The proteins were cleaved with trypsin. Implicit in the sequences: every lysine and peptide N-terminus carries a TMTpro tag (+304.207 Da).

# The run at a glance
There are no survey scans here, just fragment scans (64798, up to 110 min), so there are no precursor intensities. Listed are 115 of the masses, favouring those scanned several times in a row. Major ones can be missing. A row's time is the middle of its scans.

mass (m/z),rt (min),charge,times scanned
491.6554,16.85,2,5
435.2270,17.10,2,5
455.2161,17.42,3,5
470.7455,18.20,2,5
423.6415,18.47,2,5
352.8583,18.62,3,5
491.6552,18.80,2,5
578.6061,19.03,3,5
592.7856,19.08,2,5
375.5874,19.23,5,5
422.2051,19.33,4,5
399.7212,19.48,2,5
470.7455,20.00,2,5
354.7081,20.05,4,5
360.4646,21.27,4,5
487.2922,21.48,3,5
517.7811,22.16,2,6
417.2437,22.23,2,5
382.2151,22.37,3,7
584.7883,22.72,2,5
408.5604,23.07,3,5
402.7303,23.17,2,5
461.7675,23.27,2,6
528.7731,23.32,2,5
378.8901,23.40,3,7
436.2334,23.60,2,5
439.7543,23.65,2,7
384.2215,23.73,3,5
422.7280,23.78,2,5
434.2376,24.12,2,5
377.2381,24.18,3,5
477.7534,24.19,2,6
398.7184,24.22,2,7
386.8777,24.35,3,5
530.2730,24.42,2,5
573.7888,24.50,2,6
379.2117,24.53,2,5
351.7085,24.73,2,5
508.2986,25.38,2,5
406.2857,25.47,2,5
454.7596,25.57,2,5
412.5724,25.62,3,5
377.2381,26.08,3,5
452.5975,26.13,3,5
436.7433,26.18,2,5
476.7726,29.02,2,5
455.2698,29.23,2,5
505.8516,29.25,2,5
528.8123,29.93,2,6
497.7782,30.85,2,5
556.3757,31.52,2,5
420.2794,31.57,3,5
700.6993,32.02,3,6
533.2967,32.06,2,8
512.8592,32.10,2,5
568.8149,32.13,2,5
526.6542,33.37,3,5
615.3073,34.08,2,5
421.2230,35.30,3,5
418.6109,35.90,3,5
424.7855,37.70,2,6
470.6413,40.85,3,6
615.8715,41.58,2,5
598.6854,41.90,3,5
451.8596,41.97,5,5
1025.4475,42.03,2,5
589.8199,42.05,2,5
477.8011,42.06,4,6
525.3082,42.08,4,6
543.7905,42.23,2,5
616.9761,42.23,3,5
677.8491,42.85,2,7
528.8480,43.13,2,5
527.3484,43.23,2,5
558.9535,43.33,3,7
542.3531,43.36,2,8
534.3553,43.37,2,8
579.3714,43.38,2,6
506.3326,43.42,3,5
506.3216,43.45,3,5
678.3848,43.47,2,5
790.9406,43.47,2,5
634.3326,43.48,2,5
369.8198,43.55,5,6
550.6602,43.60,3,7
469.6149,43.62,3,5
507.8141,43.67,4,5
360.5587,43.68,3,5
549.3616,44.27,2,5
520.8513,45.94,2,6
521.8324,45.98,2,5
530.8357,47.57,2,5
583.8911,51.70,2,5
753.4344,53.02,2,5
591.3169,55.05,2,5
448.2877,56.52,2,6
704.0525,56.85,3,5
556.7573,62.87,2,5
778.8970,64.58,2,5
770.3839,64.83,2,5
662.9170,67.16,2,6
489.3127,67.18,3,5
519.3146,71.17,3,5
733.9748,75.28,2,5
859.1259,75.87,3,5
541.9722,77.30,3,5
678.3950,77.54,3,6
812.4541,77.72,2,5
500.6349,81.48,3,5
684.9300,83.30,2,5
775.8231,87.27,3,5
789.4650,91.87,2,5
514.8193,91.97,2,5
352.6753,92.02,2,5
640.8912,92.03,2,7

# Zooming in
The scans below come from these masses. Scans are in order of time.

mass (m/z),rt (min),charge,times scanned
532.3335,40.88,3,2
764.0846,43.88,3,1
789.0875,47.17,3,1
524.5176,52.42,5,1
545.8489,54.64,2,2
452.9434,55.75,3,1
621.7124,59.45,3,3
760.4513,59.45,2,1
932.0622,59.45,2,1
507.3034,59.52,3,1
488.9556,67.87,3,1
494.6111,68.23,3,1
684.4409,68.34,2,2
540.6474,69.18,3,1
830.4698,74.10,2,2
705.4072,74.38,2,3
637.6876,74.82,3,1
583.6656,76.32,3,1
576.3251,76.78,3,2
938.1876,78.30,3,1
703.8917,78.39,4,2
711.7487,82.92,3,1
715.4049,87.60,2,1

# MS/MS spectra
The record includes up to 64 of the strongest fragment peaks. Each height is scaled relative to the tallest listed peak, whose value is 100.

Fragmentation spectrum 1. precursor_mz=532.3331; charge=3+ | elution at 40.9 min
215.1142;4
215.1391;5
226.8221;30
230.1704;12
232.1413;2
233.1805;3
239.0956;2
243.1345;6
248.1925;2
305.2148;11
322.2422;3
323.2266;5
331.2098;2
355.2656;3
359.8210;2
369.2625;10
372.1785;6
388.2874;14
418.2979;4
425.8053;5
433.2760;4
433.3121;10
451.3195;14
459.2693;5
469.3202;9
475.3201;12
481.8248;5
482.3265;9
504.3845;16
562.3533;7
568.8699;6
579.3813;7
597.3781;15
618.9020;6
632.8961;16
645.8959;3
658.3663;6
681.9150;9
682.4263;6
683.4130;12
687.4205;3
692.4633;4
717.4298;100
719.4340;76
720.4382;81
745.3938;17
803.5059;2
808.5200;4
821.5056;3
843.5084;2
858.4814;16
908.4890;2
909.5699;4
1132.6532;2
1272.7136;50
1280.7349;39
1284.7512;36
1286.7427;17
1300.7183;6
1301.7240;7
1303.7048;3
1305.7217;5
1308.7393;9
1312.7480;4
Candidates, best first:
  KISAQGAVGR 0.90
Peak labels: y2-NH3 = 215.1142, y2 = 232.1413, tag ion = 305.2148, y3 = 331.2098, b1^2 = 369.2625, b2^2 = 425.8053, y5 = 459.2693, b3^2 = 469.3202, b5^2 = 568.8699, b6^2 = 597.3781, b7^2 = 632.8961, y7 = 658.3663, b8^2 = 682.4263, y8 = 745.3938, y9 = 858.4814

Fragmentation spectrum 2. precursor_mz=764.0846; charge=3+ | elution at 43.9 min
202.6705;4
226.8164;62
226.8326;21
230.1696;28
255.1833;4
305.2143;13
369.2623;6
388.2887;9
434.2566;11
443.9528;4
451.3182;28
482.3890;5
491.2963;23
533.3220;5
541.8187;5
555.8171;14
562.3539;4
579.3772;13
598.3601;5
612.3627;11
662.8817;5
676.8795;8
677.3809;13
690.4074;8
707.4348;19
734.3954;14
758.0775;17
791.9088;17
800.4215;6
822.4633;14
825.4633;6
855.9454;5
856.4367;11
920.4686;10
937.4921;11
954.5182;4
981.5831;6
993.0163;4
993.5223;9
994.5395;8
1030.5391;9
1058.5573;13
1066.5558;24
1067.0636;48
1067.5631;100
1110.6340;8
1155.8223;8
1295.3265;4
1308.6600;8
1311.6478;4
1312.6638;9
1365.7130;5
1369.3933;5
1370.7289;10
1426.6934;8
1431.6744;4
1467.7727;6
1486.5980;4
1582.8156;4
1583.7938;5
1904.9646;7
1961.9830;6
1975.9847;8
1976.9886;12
Candidates, best first:
  KEDEIEDDQQK with an M+1 precursor 0.99
Peak labels: tag ion = 305.2143, b1^2 = 369.2623, y1 = 451.3182, b3^2 = 491.2963, b4^2 = 555.8171, y2-NH3 = 562.3539, y2 = 579.3772, b5^2 = 612.3627, b6^2 = 676.8795, b6^2 iso1 = 677.3809, y3-NH3 = 690.4074, y3 = 707.4348, b7^2 = 734.3954, precursor-NH3^3 = 758.0775, b8^2 = 791.9088, y4 = 822.4633, b9^2 = 855.9454, y5-NH3 = 920.4686, y5 = 937.4921, b3 = 981.5831, b4 = 1110.6340, y8 = 1308.6600, b7 = 1467.7727, b8 = 1582.8156

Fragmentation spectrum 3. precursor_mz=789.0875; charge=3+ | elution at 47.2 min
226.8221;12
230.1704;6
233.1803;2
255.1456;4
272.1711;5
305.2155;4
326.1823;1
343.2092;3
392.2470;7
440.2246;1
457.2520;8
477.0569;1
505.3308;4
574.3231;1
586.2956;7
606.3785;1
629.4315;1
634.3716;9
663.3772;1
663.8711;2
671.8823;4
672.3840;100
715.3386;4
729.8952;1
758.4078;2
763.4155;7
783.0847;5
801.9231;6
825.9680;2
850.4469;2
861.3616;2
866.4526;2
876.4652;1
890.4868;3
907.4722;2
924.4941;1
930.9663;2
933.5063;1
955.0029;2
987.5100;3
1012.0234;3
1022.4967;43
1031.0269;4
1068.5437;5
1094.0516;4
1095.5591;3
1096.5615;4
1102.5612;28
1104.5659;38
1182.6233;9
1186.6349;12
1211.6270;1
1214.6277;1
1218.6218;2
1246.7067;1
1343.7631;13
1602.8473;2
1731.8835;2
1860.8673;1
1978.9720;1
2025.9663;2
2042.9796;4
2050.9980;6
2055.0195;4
Candidates, best first:
  SLEESGDPVKEENAPR 0.99
Peak labels: y2-NH3 = 255.1456, y2 = 272.1711, tag ion = 305.2155, y3-NH3 = 326.1823, y3 = 343.2092, b1 = 392.2470, y4-NH3 = 440.2246, y4 = 457.2520, b2 = 505.3308, y7^2 = 574.3231, y5 = 586.2956, a3 = 606.3785, PVK internal = 629.4315, b3 = 634.3716, y9-H2O^2 = 663.3772, y9-NH3^2 = 663.8711, y9^2 = 672.3840, y6 = 715.3386, y10^2 = 729.8952, y11^2 = 758.4078, b4 = 763.4155, precursor-H2O^3 = 783.0847, y12^2 = 801.9231, b10^2 = 825.9680, b5 = 850.4469, y13^2 = 866.4526, b11^2 = 890.4868, b6 = 907.4722, y14^2 = 930.9663, b12^2 = 955.0029, y15^2 = 987.5100, b13^2 = 1012.0234, b7 = 1022.4967, b9 = 1218.6218, y8 = 1246.7067, y9 = 1343.7631, y12 = 1602.8473, y13 = 1731.8835

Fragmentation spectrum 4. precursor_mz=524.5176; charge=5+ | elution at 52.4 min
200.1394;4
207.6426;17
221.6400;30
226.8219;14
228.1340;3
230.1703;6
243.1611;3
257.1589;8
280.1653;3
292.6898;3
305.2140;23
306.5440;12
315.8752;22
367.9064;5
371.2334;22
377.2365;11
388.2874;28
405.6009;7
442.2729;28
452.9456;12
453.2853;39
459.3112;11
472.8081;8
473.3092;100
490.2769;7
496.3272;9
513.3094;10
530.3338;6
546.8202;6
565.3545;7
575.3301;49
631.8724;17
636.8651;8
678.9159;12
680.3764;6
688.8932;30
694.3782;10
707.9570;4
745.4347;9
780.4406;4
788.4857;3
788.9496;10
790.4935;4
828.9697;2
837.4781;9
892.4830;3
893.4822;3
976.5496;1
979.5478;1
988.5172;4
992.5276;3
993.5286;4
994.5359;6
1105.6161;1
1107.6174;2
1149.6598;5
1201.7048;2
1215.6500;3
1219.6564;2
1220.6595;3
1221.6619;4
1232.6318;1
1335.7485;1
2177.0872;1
Candidates, best first:
  HAKPSINIGIQEKDR 0.99
Peak labels: IN-CO internal = 200.1394, b1^2 = 221.6400, IN internal = 228.1340, b2^2 = 257.1589, tag ion = 305.2140, b3^3 = 315.8752, b5^3 = 377.2365, b1 = 442.2729, b7^3 = 452.9456, b3^2 = 473.3092, y5^2 = 490.2769, b2 = 513.3094, y6^2 = 546.8202, b5^2 = 565.3545, y7^2 = 575.3301, y8^2 = 631.8724, b7^2 = 678.9159, y9-NH3^2 = 680.3764, y9^2 = 688.8932, y10^2 = 745.4347, y11-NH3^2 = 780.4406, y11^2 = 788.9496, y12-NH3^2 = 828.9697, y12^2 = 837.4781, y5 = 979.5478, y7 = 1149.6598

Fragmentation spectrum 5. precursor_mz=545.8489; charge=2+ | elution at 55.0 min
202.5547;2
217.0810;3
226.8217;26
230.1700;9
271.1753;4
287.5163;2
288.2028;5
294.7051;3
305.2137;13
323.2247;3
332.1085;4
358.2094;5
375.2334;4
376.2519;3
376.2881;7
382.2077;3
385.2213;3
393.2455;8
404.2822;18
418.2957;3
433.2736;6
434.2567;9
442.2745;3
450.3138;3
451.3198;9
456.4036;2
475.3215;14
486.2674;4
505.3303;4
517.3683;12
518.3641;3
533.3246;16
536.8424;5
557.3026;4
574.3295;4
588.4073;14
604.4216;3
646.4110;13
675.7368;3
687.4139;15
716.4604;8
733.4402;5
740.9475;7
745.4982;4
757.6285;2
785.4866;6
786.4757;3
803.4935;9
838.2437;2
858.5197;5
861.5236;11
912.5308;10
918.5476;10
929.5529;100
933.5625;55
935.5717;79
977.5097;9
Candidates, best first:
  VLAQSLR 0.98
Peak labels: y2-NH3 = 271.1753, y2 = 288.2028, tag ion = 305.2137, y3-NH3 = 358.2094, y3 = 375.2334, a1 = 376.2881, b1 = 404.2822, y4-NH3 = 486.2674, b2 = 517.3683, precursor-H2O^2 = 536.8424, y5-NH3 = 557.3026, y5 = 574.3295, b3 = 588.4073, y6 = 687.4139, b4 = 716.4604, b5-H2O = 785.4866, b5 = 803.4935

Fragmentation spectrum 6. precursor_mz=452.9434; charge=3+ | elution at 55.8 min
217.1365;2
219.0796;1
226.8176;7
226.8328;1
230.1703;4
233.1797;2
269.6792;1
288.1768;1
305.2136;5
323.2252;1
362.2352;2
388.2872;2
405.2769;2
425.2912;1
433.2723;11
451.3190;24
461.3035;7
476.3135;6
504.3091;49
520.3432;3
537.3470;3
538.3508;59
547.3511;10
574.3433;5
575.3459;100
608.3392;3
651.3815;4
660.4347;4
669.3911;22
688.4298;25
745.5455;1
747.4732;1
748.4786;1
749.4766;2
Candidates, best first:
  GAAAIMSK 0.99
Peak labels: MS internal = 219.0796, y2^2 = 269.6792, tag ion = 305.2136, b1 = 362.2352, a2 = 405.2769, b2 = 433.2723, y1 = 451.3190, a3 = 476.3135, b3 = 504.3091, y2-H2O = 520.3432, y2 = 538.3508, a4 = 547.3511, b4 = 575.3459, y3-H2O = 651.3815, a5 = 660.4347, y3 = 669.3911, b5 = 688.4298

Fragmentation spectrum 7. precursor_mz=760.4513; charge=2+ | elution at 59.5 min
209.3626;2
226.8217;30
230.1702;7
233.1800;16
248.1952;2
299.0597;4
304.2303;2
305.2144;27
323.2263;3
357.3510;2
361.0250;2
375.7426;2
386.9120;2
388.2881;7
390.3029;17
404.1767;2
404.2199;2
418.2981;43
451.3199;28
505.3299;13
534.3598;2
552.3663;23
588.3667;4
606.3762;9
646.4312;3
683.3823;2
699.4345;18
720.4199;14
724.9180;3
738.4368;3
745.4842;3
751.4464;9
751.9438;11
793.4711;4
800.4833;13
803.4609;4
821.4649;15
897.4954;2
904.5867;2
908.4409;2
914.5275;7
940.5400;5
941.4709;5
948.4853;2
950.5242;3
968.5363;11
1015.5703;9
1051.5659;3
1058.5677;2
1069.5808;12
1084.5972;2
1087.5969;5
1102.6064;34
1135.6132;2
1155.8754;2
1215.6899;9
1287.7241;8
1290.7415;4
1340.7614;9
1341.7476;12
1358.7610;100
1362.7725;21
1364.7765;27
Candidates, best first:
  ISTNTFTK 0.99
Peak labels: tag ion = 305.2144, a1 = 390.3029, STNT internal = 404.1767, b1 = 418.2981, y1 = 451.3199, b2 = 505.3299, y2-H2O = 534.3598, y2 = 552.3663, b3-H2O = 588.3667, b3 = 606.3762, y3 = 699.4345, b4 = 720.4199, precursor-H2O^2 = 751.4464, precursor-NH3^2 = 751.9438, a5 = 793.4711, y4 = 800.4833, b5-H2O = 803.4609, b5 = 821.4649, y5-NH3 = 897.4954, y5 = 914.5275, a6 = 940.5400, b6-H2O = 950.5242, b6 = 968.5363, y6 = 1015.5703, b7-H2O = 1051.5659, b7 = 1069.5808, y7-H2O = 1084.5972, y7 = 1102.6064

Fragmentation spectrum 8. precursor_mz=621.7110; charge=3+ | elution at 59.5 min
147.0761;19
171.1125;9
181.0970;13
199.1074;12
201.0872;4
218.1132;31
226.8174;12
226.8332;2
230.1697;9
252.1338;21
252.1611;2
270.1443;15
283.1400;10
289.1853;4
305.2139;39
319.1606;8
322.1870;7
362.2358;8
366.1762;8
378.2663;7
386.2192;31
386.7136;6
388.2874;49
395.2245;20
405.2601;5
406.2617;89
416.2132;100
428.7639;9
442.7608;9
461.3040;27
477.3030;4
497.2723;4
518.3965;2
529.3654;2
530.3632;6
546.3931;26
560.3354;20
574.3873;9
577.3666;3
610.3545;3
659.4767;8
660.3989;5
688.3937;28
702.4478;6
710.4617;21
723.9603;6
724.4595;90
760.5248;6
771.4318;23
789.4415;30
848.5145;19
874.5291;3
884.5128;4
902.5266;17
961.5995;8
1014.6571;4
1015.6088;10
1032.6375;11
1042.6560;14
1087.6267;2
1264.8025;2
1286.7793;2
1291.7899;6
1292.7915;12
Candidates, best first:
  TPGQTLLKPTAQ 0.99
Peak labels: y1 = 147.0761, PT-CO internal = 171.1125, PT-H2O internal = 181.0970, PT internal = 199.1074, y2-NH3 = 201.0872, y2 = 218.1132, PTA-H2O internal = 252.1338, PTA internal = 270.1443, PGQ internal = 283.1400, tag ion = 305.2139, y3 = 319.1606, a1 = 378.2663, b1 = 406.2617, y4 = 416.2132, PGQTL internal = 497.2723, LK-CO internal = 518.3965, KP internal = 530.3632, LK internal = 546.3931, b3 = 560.3354, PGQTLL internal = 610.3545, LLK internal = 659.4767, a4 = 660.3989, b4 = 688.3937, KPTA internal = 702.4478, b8^2 = 724.4595, TLLK internal = 760.5248, b5-H2O = 771.4318, b5 = 789.4415, y5 = 848.5145, a6 = 874.5291, b6-H2O = 884.5128, b6 = 902.5266, y6 = 961.5995, b7 = 1015.6088

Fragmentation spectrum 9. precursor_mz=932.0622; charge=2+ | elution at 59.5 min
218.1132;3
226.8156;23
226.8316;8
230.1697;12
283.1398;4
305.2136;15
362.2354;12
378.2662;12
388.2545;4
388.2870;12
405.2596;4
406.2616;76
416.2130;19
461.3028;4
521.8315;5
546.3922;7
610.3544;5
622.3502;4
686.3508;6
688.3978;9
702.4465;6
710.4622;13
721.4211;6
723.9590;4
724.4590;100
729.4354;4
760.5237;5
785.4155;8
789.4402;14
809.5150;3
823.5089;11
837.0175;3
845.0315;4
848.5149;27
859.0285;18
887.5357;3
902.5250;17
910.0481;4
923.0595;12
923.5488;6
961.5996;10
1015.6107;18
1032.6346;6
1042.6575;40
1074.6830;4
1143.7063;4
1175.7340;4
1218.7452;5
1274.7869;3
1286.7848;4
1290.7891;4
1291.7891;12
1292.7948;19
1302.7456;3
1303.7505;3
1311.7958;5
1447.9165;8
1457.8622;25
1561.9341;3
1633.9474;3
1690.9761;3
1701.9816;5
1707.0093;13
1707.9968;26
The same neutral mass as scan 8, at another charge and at about the same time. The peaks in common include that scan's b5, b6, b7, b8^2, y2, y4, y5 and y6.
Candidates, best first:
  TPGQTLLKPTAQ 0.99
Peak labels: y2 = 218.1132, PGQ internal = 283.1398, tag ion = 305.2136, a1 = 378.2662, b1 = 406.2616, y4 = 416.2130, LK internal = 546.3922, PGQTLL internal = 610.3544, b4 = 688.3978, KPTA internal = 702.4465, b8^2 = 724.4590, y11^2 = 729.4354, TLLK internal = 760.5237, b5 = 789.4402, b10^2 = 823.5089, y5 = 848.5149, b11^2 = 859.0285, b6 = 902.5250, precursor-H2O^2 = 923.0595, precursor-NH3^2 = 923.5488, y6 = 961.5996, b7 = 1015.6107, y7 = 1074.6830, y8 = 1175.7340, b8 = 1447.9165, y11 = 1457.8622

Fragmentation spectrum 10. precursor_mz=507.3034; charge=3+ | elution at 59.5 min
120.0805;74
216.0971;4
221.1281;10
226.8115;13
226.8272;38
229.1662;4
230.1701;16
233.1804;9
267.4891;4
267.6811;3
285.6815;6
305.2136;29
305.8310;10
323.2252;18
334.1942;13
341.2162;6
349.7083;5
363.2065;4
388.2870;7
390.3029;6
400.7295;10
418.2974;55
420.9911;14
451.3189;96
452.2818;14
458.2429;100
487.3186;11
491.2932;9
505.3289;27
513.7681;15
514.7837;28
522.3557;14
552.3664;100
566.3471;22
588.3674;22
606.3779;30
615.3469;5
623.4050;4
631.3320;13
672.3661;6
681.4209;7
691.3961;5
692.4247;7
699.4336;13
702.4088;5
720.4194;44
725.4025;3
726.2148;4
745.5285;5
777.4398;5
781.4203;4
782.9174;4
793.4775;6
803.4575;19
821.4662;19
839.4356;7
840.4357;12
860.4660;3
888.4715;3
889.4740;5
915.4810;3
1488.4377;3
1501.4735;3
The same neutral mass as scan 7, in a different charge state and at about the same time. Shared peaks include scan 7's b1, b2, b3, b4, b5, y1, y2 and y3.
Candidates, best first:
  ISTNTFTK 0.99
Peak labels: immonium F = 120.0805, TN internal = 216.0971, y2-H2O^2 = 267.6811, tag ion = 305.2136, y3-H2O^2 = 341.2162, a1 = 390.3029, b1 = 418.2974, y1 = 451.3189, b2-H2O = 487.3186, b2 = 505.3289, y2 = 552.3664, b3-H2O = 588.3674, b3 = 606.3779, y3-H2O = 681.4209, a4 = 692.4247, y3 = 699.4336, b4-H2O = 702.4088, b4 = 720.4194, a5 = 793.4775, b5-H2O = 803.4575, b5 = 821.4662

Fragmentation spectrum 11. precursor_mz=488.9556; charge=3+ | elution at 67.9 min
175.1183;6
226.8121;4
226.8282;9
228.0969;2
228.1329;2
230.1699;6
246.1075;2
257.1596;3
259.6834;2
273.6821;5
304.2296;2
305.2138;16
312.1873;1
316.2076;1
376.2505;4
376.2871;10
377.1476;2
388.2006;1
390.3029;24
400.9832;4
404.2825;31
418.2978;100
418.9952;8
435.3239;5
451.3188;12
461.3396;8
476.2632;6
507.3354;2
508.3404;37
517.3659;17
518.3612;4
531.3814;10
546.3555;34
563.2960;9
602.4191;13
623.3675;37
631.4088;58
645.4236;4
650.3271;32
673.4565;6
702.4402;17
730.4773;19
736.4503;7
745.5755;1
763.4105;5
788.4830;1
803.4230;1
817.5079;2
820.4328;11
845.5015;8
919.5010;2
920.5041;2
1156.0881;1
Candidates, best first:
  IQVGISSAMVR 0.99
Peak labels: y1 = 175.1183, SSA-H2O internal = 228.0969, QV internal = 228.1329, SSA internal = 246.1075, y2-NH3 = 257.1596, tag ion = 305.2138, SSAM internal = 377.1476, y3-NH3 = 388.2006, a1 = 390.3029, b1 = 418.2978, y4 = 476.2632, a2 = 518.3612, b2 = 546.3555, y5 = 563.2960, b3 = 645.4236, y6 = 650.3271, b4 = 702.4402, y7 = 763.4105, y8 = 820.4328, y9 = 919.5010, y9 iso1 = 920.5041

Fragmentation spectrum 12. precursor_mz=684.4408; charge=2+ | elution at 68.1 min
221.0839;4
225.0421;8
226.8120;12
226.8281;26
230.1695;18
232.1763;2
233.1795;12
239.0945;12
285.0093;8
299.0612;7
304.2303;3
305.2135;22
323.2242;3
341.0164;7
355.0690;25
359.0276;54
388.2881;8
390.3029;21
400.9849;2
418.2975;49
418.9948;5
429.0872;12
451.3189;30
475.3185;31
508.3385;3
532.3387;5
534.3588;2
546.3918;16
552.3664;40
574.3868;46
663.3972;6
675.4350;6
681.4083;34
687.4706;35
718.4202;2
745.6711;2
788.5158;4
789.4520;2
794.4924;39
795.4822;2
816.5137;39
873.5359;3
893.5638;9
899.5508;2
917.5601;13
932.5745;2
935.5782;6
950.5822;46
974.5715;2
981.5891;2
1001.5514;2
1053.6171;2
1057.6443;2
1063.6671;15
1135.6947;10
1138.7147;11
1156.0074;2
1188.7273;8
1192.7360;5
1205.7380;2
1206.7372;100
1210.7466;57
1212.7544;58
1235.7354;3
Candidates, best first:
  LGVLETK 0.99
Peak labels: tag ion = 305.2135, a1 = 390.3029, b1 = 418.2975, y1 = 451.3189, b2 = 475.3185, y2-H2O = 534.3588, a3 = 546.3918, y2 = 552.3664, b3 = 574.3868, y3-H2O = 663.3972, precursor-H2O^2 = 675.4350, y3 = 681.4083, b4 = 687.4706, a5 = 788.5158, y4 = 794.4924, b5 = 816.5137, y5 = 893.5638, b6-H2O = 899.5508, b6 = 917.5601, y6-H2O = 932.5745, y6 = 950.5822

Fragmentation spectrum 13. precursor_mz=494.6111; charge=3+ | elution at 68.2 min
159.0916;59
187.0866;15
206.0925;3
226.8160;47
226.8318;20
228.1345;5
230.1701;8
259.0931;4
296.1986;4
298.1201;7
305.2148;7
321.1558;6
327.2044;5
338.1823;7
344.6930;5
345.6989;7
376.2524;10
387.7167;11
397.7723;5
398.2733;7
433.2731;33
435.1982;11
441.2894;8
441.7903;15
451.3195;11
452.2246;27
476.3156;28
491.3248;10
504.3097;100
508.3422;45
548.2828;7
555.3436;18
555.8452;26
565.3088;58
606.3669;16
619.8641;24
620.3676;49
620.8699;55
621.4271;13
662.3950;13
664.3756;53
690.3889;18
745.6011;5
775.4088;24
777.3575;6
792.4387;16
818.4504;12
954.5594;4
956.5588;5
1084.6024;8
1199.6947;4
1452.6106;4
Candidates, best first:
  AGAWQVINYR 0.99
Peak labels: immonium W = 159.0916, QV internal = 228.1345, tag ion = 305.2148, y2-NH3 = 321.1558, VIN internal = 327.2044, y2 = 338.1823, b1 = 376.2524, b2 = 433.2731, y3-NH3 = 435.1982, y3 = 452.2246, a3 = 476.3156, b3 = 504.3097, y4-NH3 = 548.2828, y4 = 565.3088, a4 = 662.3950, y5 = 664.3756, b4 = 690.3889, y6-NH3 = 775.4088, y6 = 792.4387, b5 = 818.4504

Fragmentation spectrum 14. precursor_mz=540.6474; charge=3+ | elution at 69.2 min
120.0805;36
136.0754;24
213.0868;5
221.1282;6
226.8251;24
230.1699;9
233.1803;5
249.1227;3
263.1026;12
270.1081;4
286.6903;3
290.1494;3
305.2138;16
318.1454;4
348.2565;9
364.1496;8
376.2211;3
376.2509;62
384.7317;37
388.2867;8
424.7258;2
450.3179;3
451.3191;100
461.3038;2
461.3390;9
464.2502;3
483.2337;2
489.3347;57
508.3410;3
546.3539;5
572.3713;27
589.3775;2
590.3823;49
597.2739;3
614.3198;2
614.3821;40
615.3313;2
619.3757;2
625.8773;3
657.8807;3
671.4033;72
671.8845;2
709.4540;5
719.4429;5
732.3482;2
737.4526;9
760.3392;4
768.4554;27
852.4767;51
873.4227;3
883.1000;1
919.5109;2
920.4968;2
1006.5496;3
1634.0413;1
Candidates, best first:
  AITFDPGYK 0.99
Peak labels: immonium F = 120.0805, immonium Y = 136.0754, DP internal = 213.0868, TF-CO internal = 221.1282, TF internal = 249.1227, FD internal = 263.1026, DPG internal = 270.1081, tag ion = 305.2138, PGY internal = 318.1454, a1 = 348.2565, TFD internal = 364.1496, y4-NH3^2 = 376.2211, b1 = 376.2509, y4^2 = 384.7317, y1 = 451.3191, a2 = 461.3390, b2 = 489.3347, b3-H2O = 572.3713, b3 = 590.3823, y2 = 614.3821, y3 = 671.4033, a4 = 709.4540, b4-H2O = 719.4429, b4 = 737.4526, y4 = 768.4554, b5 = 852.4767, b7 = 1006.5496

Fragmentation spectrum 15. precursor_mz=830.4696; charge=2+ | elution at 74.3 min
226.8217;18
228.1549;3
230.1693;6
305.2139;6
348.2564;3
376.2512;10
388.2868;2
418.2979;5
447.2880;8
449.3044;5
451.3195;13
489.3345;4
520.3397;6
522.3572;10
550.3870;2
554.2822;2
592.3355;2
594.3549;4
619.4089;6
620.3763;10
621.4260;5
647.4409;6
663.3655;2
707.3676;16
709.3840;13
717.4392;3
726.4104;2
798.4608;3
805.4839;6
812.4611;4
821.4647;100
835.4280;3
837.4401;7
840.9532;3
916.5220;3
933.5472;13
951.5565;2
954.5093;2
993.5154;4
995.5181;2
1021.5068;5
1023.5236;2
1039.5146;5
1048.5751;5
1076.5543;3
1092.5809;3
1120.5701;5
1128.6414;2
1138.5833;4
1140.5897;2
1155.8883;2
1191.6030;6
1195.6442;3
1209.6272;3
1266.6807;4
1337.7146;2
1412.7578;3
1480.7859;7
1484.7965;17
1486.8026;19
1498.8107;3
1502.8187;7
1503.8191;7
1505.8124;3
Candidates, best first:
  AAFDQW[Oxidation]VAK 0.90
Peak labels: tag ion = 305.2139, a1 = 348.2564, b1 = 376.2512, b2 = 447.2880, y1 = 451.3195, y2 = 522.3572, b3 = 594.3549, y3 = 621.4260, b4 = 709.3840, y4-H2O = 805.4839, precursor-H2O^2 = 821.4647, b5 = 837.4401, y5 = 951.5565, b6-H2O = 1021.5068, b6 = 1039.5146, y6-H2O = 1048.5751, b7-H2O = 1120.5701, b7 = 1138.5833, b8-H2O = 1191.6030, y7-H2O = 1195.6442, b8 = 1209.6272, y8-H2O = 1266.6807

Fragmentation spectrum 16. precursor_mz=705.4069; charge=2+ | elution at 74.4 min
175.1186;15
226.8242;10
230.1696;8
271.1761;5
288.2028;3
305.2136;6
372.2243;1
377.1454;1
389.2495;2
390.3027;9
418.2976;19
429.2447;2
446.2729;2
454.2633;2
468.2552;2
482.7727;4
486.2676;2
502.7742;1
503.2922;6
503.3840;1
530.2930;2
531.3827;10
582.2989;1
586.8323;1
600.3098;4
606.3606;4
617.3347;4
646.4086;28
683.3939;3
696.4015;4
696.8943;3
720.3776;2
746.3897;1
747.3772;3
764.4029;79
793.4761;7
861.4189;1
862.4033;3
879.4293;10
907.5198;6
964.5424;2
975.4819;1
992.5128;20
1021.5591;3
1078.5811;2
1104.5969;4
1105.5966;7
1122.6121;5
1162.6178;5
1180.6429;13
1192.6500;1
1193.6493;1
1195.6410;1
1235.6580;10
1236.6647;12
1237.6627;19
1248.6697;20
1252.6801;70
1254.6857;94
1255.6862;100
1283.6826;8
Candidates, best first:
  LIDFNGGTLR 0.99
Peak labels: y1 = 175.1186, y2-NH3 = 271.1761, y2 = 288.2028, tag ion = 305.2136, y3-NH3 = 372.2243, DFN internal = 377.1454, y3 = 389.2495, a1 = 390.3027, b1 = 418.2976, y4-NH3 = 429.2447, y4 = 446.2729, y5-NH3 = 486.2676, y5 = 503.2922, a2 = 503.3840, b2 = 531.3827, y6-NH3 = 600.3098, y6 = 617.3347, b3 = 646.4086, precursor-H2O^2 = 696.4015, precursor-NH3^2 = 696.8943, y7-H2O = 746.3897, y7-NH3 = 747.3772, y7 = 764.4029, b4 = 793.4761, y8-H2O = 861.4189, y8-NH3 = 862.4033, y8 = 879.4293, b5 = 907.5198, b6 = 964.5424, y9-NH3 = 975.4819, y9 = 992.5128, b7 = 1021.5591, b8-H2O = 1104.5969, b8 = 1122.6121

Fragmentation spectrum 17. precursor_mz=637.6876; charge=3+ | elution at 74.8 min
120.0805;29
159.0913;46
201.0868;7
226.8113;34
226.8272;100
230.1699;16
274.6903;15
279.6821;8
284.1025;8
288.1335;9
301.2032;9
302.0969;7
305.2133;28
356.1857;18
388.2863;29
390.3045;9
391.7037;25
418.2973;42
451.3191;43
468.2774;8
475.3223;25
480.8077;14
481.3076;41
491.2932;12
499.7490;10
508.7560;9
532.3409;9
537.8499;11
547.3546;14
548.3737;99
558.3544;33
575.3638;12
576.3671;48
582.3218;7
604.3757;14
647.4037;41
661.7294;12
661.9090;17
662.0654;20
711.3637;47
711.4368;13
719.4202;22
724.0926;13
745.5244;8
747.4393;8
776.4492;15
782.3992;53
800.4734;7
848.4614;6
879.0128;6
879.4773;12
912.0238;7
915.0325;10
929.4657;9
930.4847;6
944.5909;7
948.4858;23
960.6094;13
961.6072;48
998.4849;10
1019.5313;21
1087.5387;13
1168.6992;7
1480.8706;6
Candidates, best first:
  YNEAFSAIYPK 0.99
Peak labels: immonium F = 120.0805, y2^2 = 274.6903, tag ion = 305.2133, y1 = 451.3191, b1 = 468.2774, y2 = 548.3737, b2 = 582.3218, b3 = 711.3637, y3 = 711.4368, b4 = 782.3992, b5 = 929.4657, b6-H2O = 998.4849, b7 = 1087.5387
Further peaks fit a co-eluting peptide: LGTAEGDAWNKDTFIPTVGKR (5+), giving b2 = 475.3223, b3 = 576.3671, b4 = 647.4037, b5 = 776.4492, y6 = 961.6072, b8 = 1019.5313

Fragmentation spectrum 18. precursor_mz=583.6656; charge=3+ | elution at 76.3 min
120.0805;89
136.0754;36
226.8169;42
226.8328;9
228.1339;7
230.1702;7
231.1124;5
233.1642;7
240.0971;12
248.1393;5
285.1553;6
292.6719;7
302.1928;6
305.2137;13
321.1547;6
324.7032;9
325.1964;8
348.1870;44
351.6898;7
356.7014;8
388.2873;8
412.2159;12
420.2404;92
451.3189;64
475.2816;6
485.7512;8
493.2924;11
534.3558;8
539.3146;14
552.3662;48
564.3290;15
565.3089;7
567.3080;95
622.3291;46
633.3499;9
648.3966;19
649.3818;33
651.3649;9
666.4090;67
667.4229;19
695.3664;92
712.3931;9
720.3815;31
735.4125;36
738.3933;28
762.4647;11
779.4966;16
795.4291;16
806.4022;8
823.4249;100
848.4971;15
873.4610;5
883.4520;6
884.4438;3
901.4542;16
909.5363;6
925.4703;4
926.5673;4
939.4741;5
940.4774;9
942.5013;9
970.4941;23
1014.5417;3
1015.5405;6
Candidates, best first:
  DFQQFLNTK 0.99
Peak labels: immonium F = 120.0805, LN internal = 228.1339, tag ion = 305.2137, y3-H2O^2 = 324.7032, y3-NH3^2 = 325.1964, b1 = 420.2404, y1 = 451.3189, y2-H2O = 534.3558, a2 = 539.3146, y2 = 552.3662, b2 = 567.3080, y3-H2O = 648.3966, y3-NH3 = 649.3818, y3 = 666.4090, b3 = 695.3664, y4-NH3 = 762.4647, y4 = 779.4966, a4 = 795.4291, b4-NH3 = 806.4022, b4 = 823.4249, y5-NH3 = 909.5363, y5 = 926.5673, a5 = 942.5013, b5 = 970.4941

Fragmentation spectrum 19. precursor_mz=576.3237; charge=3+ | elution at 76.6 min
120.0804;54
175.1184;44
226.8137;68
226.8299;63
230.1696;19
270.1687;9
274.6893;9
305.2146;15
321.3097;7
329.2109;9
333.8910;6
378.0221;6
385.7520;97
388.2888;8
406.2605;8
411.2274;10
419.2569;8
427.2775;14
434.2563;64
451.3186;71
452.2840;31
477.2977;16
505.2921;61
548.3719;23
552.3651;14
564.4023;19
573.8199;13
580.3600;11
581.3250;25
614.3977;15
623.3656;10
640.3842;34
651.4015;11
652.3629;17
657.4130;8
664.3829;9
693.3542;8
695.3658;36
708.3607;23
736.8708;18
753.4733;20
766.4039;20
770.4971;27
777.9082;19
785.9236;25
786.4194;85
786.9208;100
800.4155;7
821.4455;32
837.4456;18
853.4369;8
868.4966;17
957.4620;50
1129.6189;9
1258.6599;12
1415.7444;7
Candidates, best first:
  FENFDINVLRR 0.99
Peak labels: immonium F = 120.0804, y1 = 175.1184, tag ion = 305.2146, y5^2 = 329.2109, y6^2 = 385.7520, y3-NH3 = 427.2775, y7-H2O^2 = 434.2563, b1 = 452.2840, y9^2 = 573.8199, b2 = 581.3250, y5-NH3 = 640.3842, y5 = 657.4130, b3 = 695.3658, y6-NH3 = 753.4733, y6 = 770.4971, y7-NH3 = 868.4966, b5 = 957.4620, y10-NH3 = 1258.6599

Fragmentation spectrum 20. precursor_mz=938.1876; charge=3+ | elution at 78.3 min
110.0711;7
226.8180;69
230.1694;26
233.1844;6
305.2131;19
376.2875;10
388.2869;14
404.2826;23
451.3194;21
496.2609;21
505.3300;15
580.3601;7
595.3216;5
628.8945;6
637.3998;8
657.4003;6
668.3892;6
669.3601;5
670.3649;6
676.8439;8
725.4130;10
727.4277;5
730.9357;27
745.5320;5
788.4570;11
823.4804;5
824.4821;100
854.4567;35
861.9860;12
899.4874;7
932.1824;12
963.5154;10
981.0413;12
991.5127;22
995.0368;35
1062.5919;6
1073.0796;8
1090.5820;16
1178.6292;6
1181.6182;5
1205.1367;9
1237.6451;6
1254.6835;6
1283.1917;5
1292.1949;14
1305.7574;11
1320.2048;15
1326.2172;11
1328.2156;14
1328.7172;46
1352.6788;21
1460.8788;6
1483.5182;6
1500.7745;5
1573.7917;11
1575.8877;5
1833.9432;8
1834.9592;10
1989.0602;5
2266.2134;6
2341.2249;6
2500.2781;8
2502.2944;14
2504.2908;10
Candidates, best first:
  VTYGEHVFDFGKPFEK 0.99
Peak labels: immonium H = 110.0711, tag ion = 305.2131, a1 = 376.2875, b1 = 404.2826, y1 = 451.3194, b6^2 = 496.2609, b2 = 505.3300, y2 = 580.3601, y5^2 = 628.8945, FGK internal = 637.3998, y6^2 = 657.4003, b3 = 668.3892, b9^2 = 676.8439, b4 = 725.4130, y3 = 727.4277, y7^2 = 730.9357, y8^2 = 788.4570, y4 = 824.4821, b5 = 854.4567, y9^2 = 861.9860, precursor-H2O^3 = 932.1824, a6 = 963.5154, b6 = 991.5127, b12^2 = 995.0368, a7 = 1062.5919, y13^2 = 1073.0796, b7 = 1090.5820, b15^2 = 1181.6182, y15^2 = 1205.1367, b8 = 1237.6451, b9 = 1352.6788, y7 = 1460.8788, y8 = 1575.8877, b12 = 1989.0602

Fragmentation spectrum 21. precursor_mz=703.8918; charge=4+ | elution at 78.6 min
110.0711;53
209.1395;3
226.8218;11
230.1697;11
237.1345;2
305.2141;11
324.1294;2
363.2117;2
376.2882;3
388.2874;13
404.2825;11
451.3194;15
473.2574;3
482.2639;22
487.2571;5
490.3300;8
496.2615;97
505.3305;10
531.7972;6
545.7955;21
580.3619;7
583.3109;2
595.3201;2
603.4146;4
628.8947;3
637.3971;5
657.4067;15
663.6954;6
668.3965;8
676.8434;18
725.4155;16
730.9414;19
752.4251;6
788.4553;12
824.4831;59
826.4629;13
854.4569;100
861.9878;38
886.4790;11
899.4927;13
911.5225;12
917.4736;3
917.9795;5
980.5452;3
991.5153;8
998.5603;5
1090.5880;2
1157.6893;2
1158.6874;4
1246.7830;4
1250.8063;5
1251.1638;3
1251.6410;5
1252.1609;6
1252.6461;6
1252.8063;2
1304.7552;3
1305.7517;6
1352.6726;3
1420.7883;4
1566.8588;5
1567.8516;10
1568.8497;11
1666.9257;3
The same neutral mass as scan 20, at another charge and at about the same time. Recurring here: scan 20's y1, y2, y4, y5^2, y6^2, y7^2, y8^2 and y9^2.
Candidates, best first:
  VTYGEHVFDFGKPFEK 0.99
Peak labels: immonium H = 110.0711, HV-CO internal = 209.1395, HV internal = 237.1345, tag ion = 305.2141, GEH internal = 324.1294, a1 = 376.2882, b1 = 404.2825, y1 = 451.3194, b6-H2O^2 = 487.2571, GK internal = 490.3300, b6^2 = 496.2615, b2 = 505.3305, b7^2 = 545.7955, y2 = 580.3619, y5^2 = 628.8947, FGK internal = 637.3971, y6^2 = 657.4067, b12^3 = 663.6954, b3 = 668.3965, b9^2 = 676.8434, b4 = 725.4155, y7^2 = 730.9414, DFGK internal = 752.4251, y8^2 = 788.4553, y4 = 824.4831, a5 = 826.4629, b5 = 854.4569, y9^2 = 861.9878, y10^2 = 911.5225, b6 = 991.5153, b7 = 1090.5880, b9 = 1352.6726

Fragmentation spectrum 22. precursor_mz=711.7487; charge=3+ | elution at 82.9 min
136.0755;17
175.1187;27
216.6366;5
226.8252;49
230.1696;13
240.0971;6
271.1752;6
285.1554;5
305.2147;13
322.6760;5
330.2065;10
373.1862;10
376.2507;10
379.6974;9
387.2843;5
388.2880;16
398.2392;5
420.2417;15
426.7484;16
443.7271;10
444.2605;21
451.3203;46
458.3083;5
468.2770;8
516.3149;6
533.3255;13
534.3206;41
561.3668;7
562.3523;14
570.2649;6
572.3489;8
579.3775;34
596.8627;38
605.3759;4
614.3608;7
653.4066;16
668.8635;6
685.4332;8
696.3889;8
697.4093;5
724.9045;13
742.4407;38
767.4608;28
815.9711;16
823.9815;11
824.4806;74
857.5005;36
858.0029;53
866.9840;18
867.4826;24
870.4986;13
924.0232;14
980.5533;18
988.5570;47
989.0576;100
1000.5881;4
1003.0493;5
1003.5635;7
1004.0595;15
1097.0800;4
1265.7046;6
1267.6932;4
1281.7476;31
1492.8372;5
Candidates, best first:
  DLYRPGETVILNGLLR 0.99
Peak labels: immonium Y = 136.0755, y1 = 175.1187, y2-NH3 = 271.1752, LNG internal = 285.1554, tag ion = 305.2147, ILNG internal = 398.2392, b1 = 420.2417, b4^2 = 426.7484, y4 = 458.3083, b2 = 533.3255, y5 = 572.3489, y6 = 685.4332, b3 = 696.3889, b10^2 = 724.9045, y15^2 = 857.5005, y15^2 iso1 = 858.0029, b13^2 = 866.9840, b13^2 iso1 = 867.4826, b6-H2O = 988.5570, y12 = 1281.7476

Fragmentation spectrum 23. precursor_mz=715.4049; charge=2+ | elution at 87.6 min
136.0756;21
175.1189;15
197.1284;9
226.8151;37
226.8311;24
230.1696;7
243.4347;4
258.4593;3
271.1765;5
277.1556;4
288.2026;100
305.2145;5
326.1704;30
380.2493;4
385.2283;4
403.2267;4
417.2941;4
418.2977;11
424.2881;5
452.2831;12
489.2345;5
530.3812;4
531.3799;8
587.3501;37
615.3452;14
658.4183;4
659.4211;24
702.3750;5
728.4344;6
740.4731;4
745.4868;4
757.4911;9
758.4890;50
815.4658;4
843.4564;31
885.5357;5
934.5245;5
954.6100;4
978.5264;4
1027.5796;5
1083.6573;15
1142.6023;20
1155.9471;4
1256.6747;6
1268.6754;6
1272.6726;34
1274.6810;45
Candidates, best first:
  FYLDLADLR 0.99
Peak labels: immonium Y = 136.0756, y1 = 175.1189, y2-NH3 = 271.1765, YL internal = 277.1556, y2 = 288.2026, tag ion = 305.2145, y3 = 403.2267, a1 = 424.2881, b1 = 452.2831, y5 = 587.3501, b2 = 615.3452, y6 = 702.3750, b3 = 728.4344, y7 = 815.4658, b4 = 843.4564, y8 = 978.5264, b6 = 1027.5796, b7 = 1142.6023

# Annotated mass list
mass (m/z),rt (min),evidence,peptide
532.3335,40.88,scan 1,KISAQGAVGR
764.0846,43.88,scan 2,KEDEIEDDQQK with an M+1 precursor
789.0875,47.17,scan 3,SLEESGDPVKEENAPR
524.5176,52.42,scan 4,HAKPSINIGIQEKDR
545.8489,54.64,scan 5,VLAQSLR
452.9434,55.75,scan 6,GAAAIMSK
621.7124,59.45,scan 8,TPGQTLLKPTAQ
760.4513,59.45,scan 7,ISTNTFTK
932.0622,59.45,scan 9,TPGQTLLKPTAQ
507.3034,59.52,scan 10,ISTNTFTK
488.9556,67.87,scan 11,IQVGISSAMVR
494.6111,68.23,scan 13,AGAWQVINYR
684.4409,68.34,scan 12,LGVLETK
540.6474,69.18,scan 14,AITFDPGYK
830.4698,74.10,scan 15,AAFDQW[Oxidation]VAK
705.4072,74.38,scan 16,LIDFNGGTLR
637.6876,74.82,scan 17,YNEAFSAIYPK
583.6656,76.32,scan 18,DFQQFLNTK
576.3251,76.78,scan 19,FENFDINVLRR
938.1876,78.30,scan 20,VTYGEHVFDFGKPFEK
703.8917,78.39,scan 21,VTYGEHVFDFGKPFEK
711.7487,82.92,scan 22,DLYRPGETVILNGLLR
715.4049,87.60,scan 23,FYLDLADLR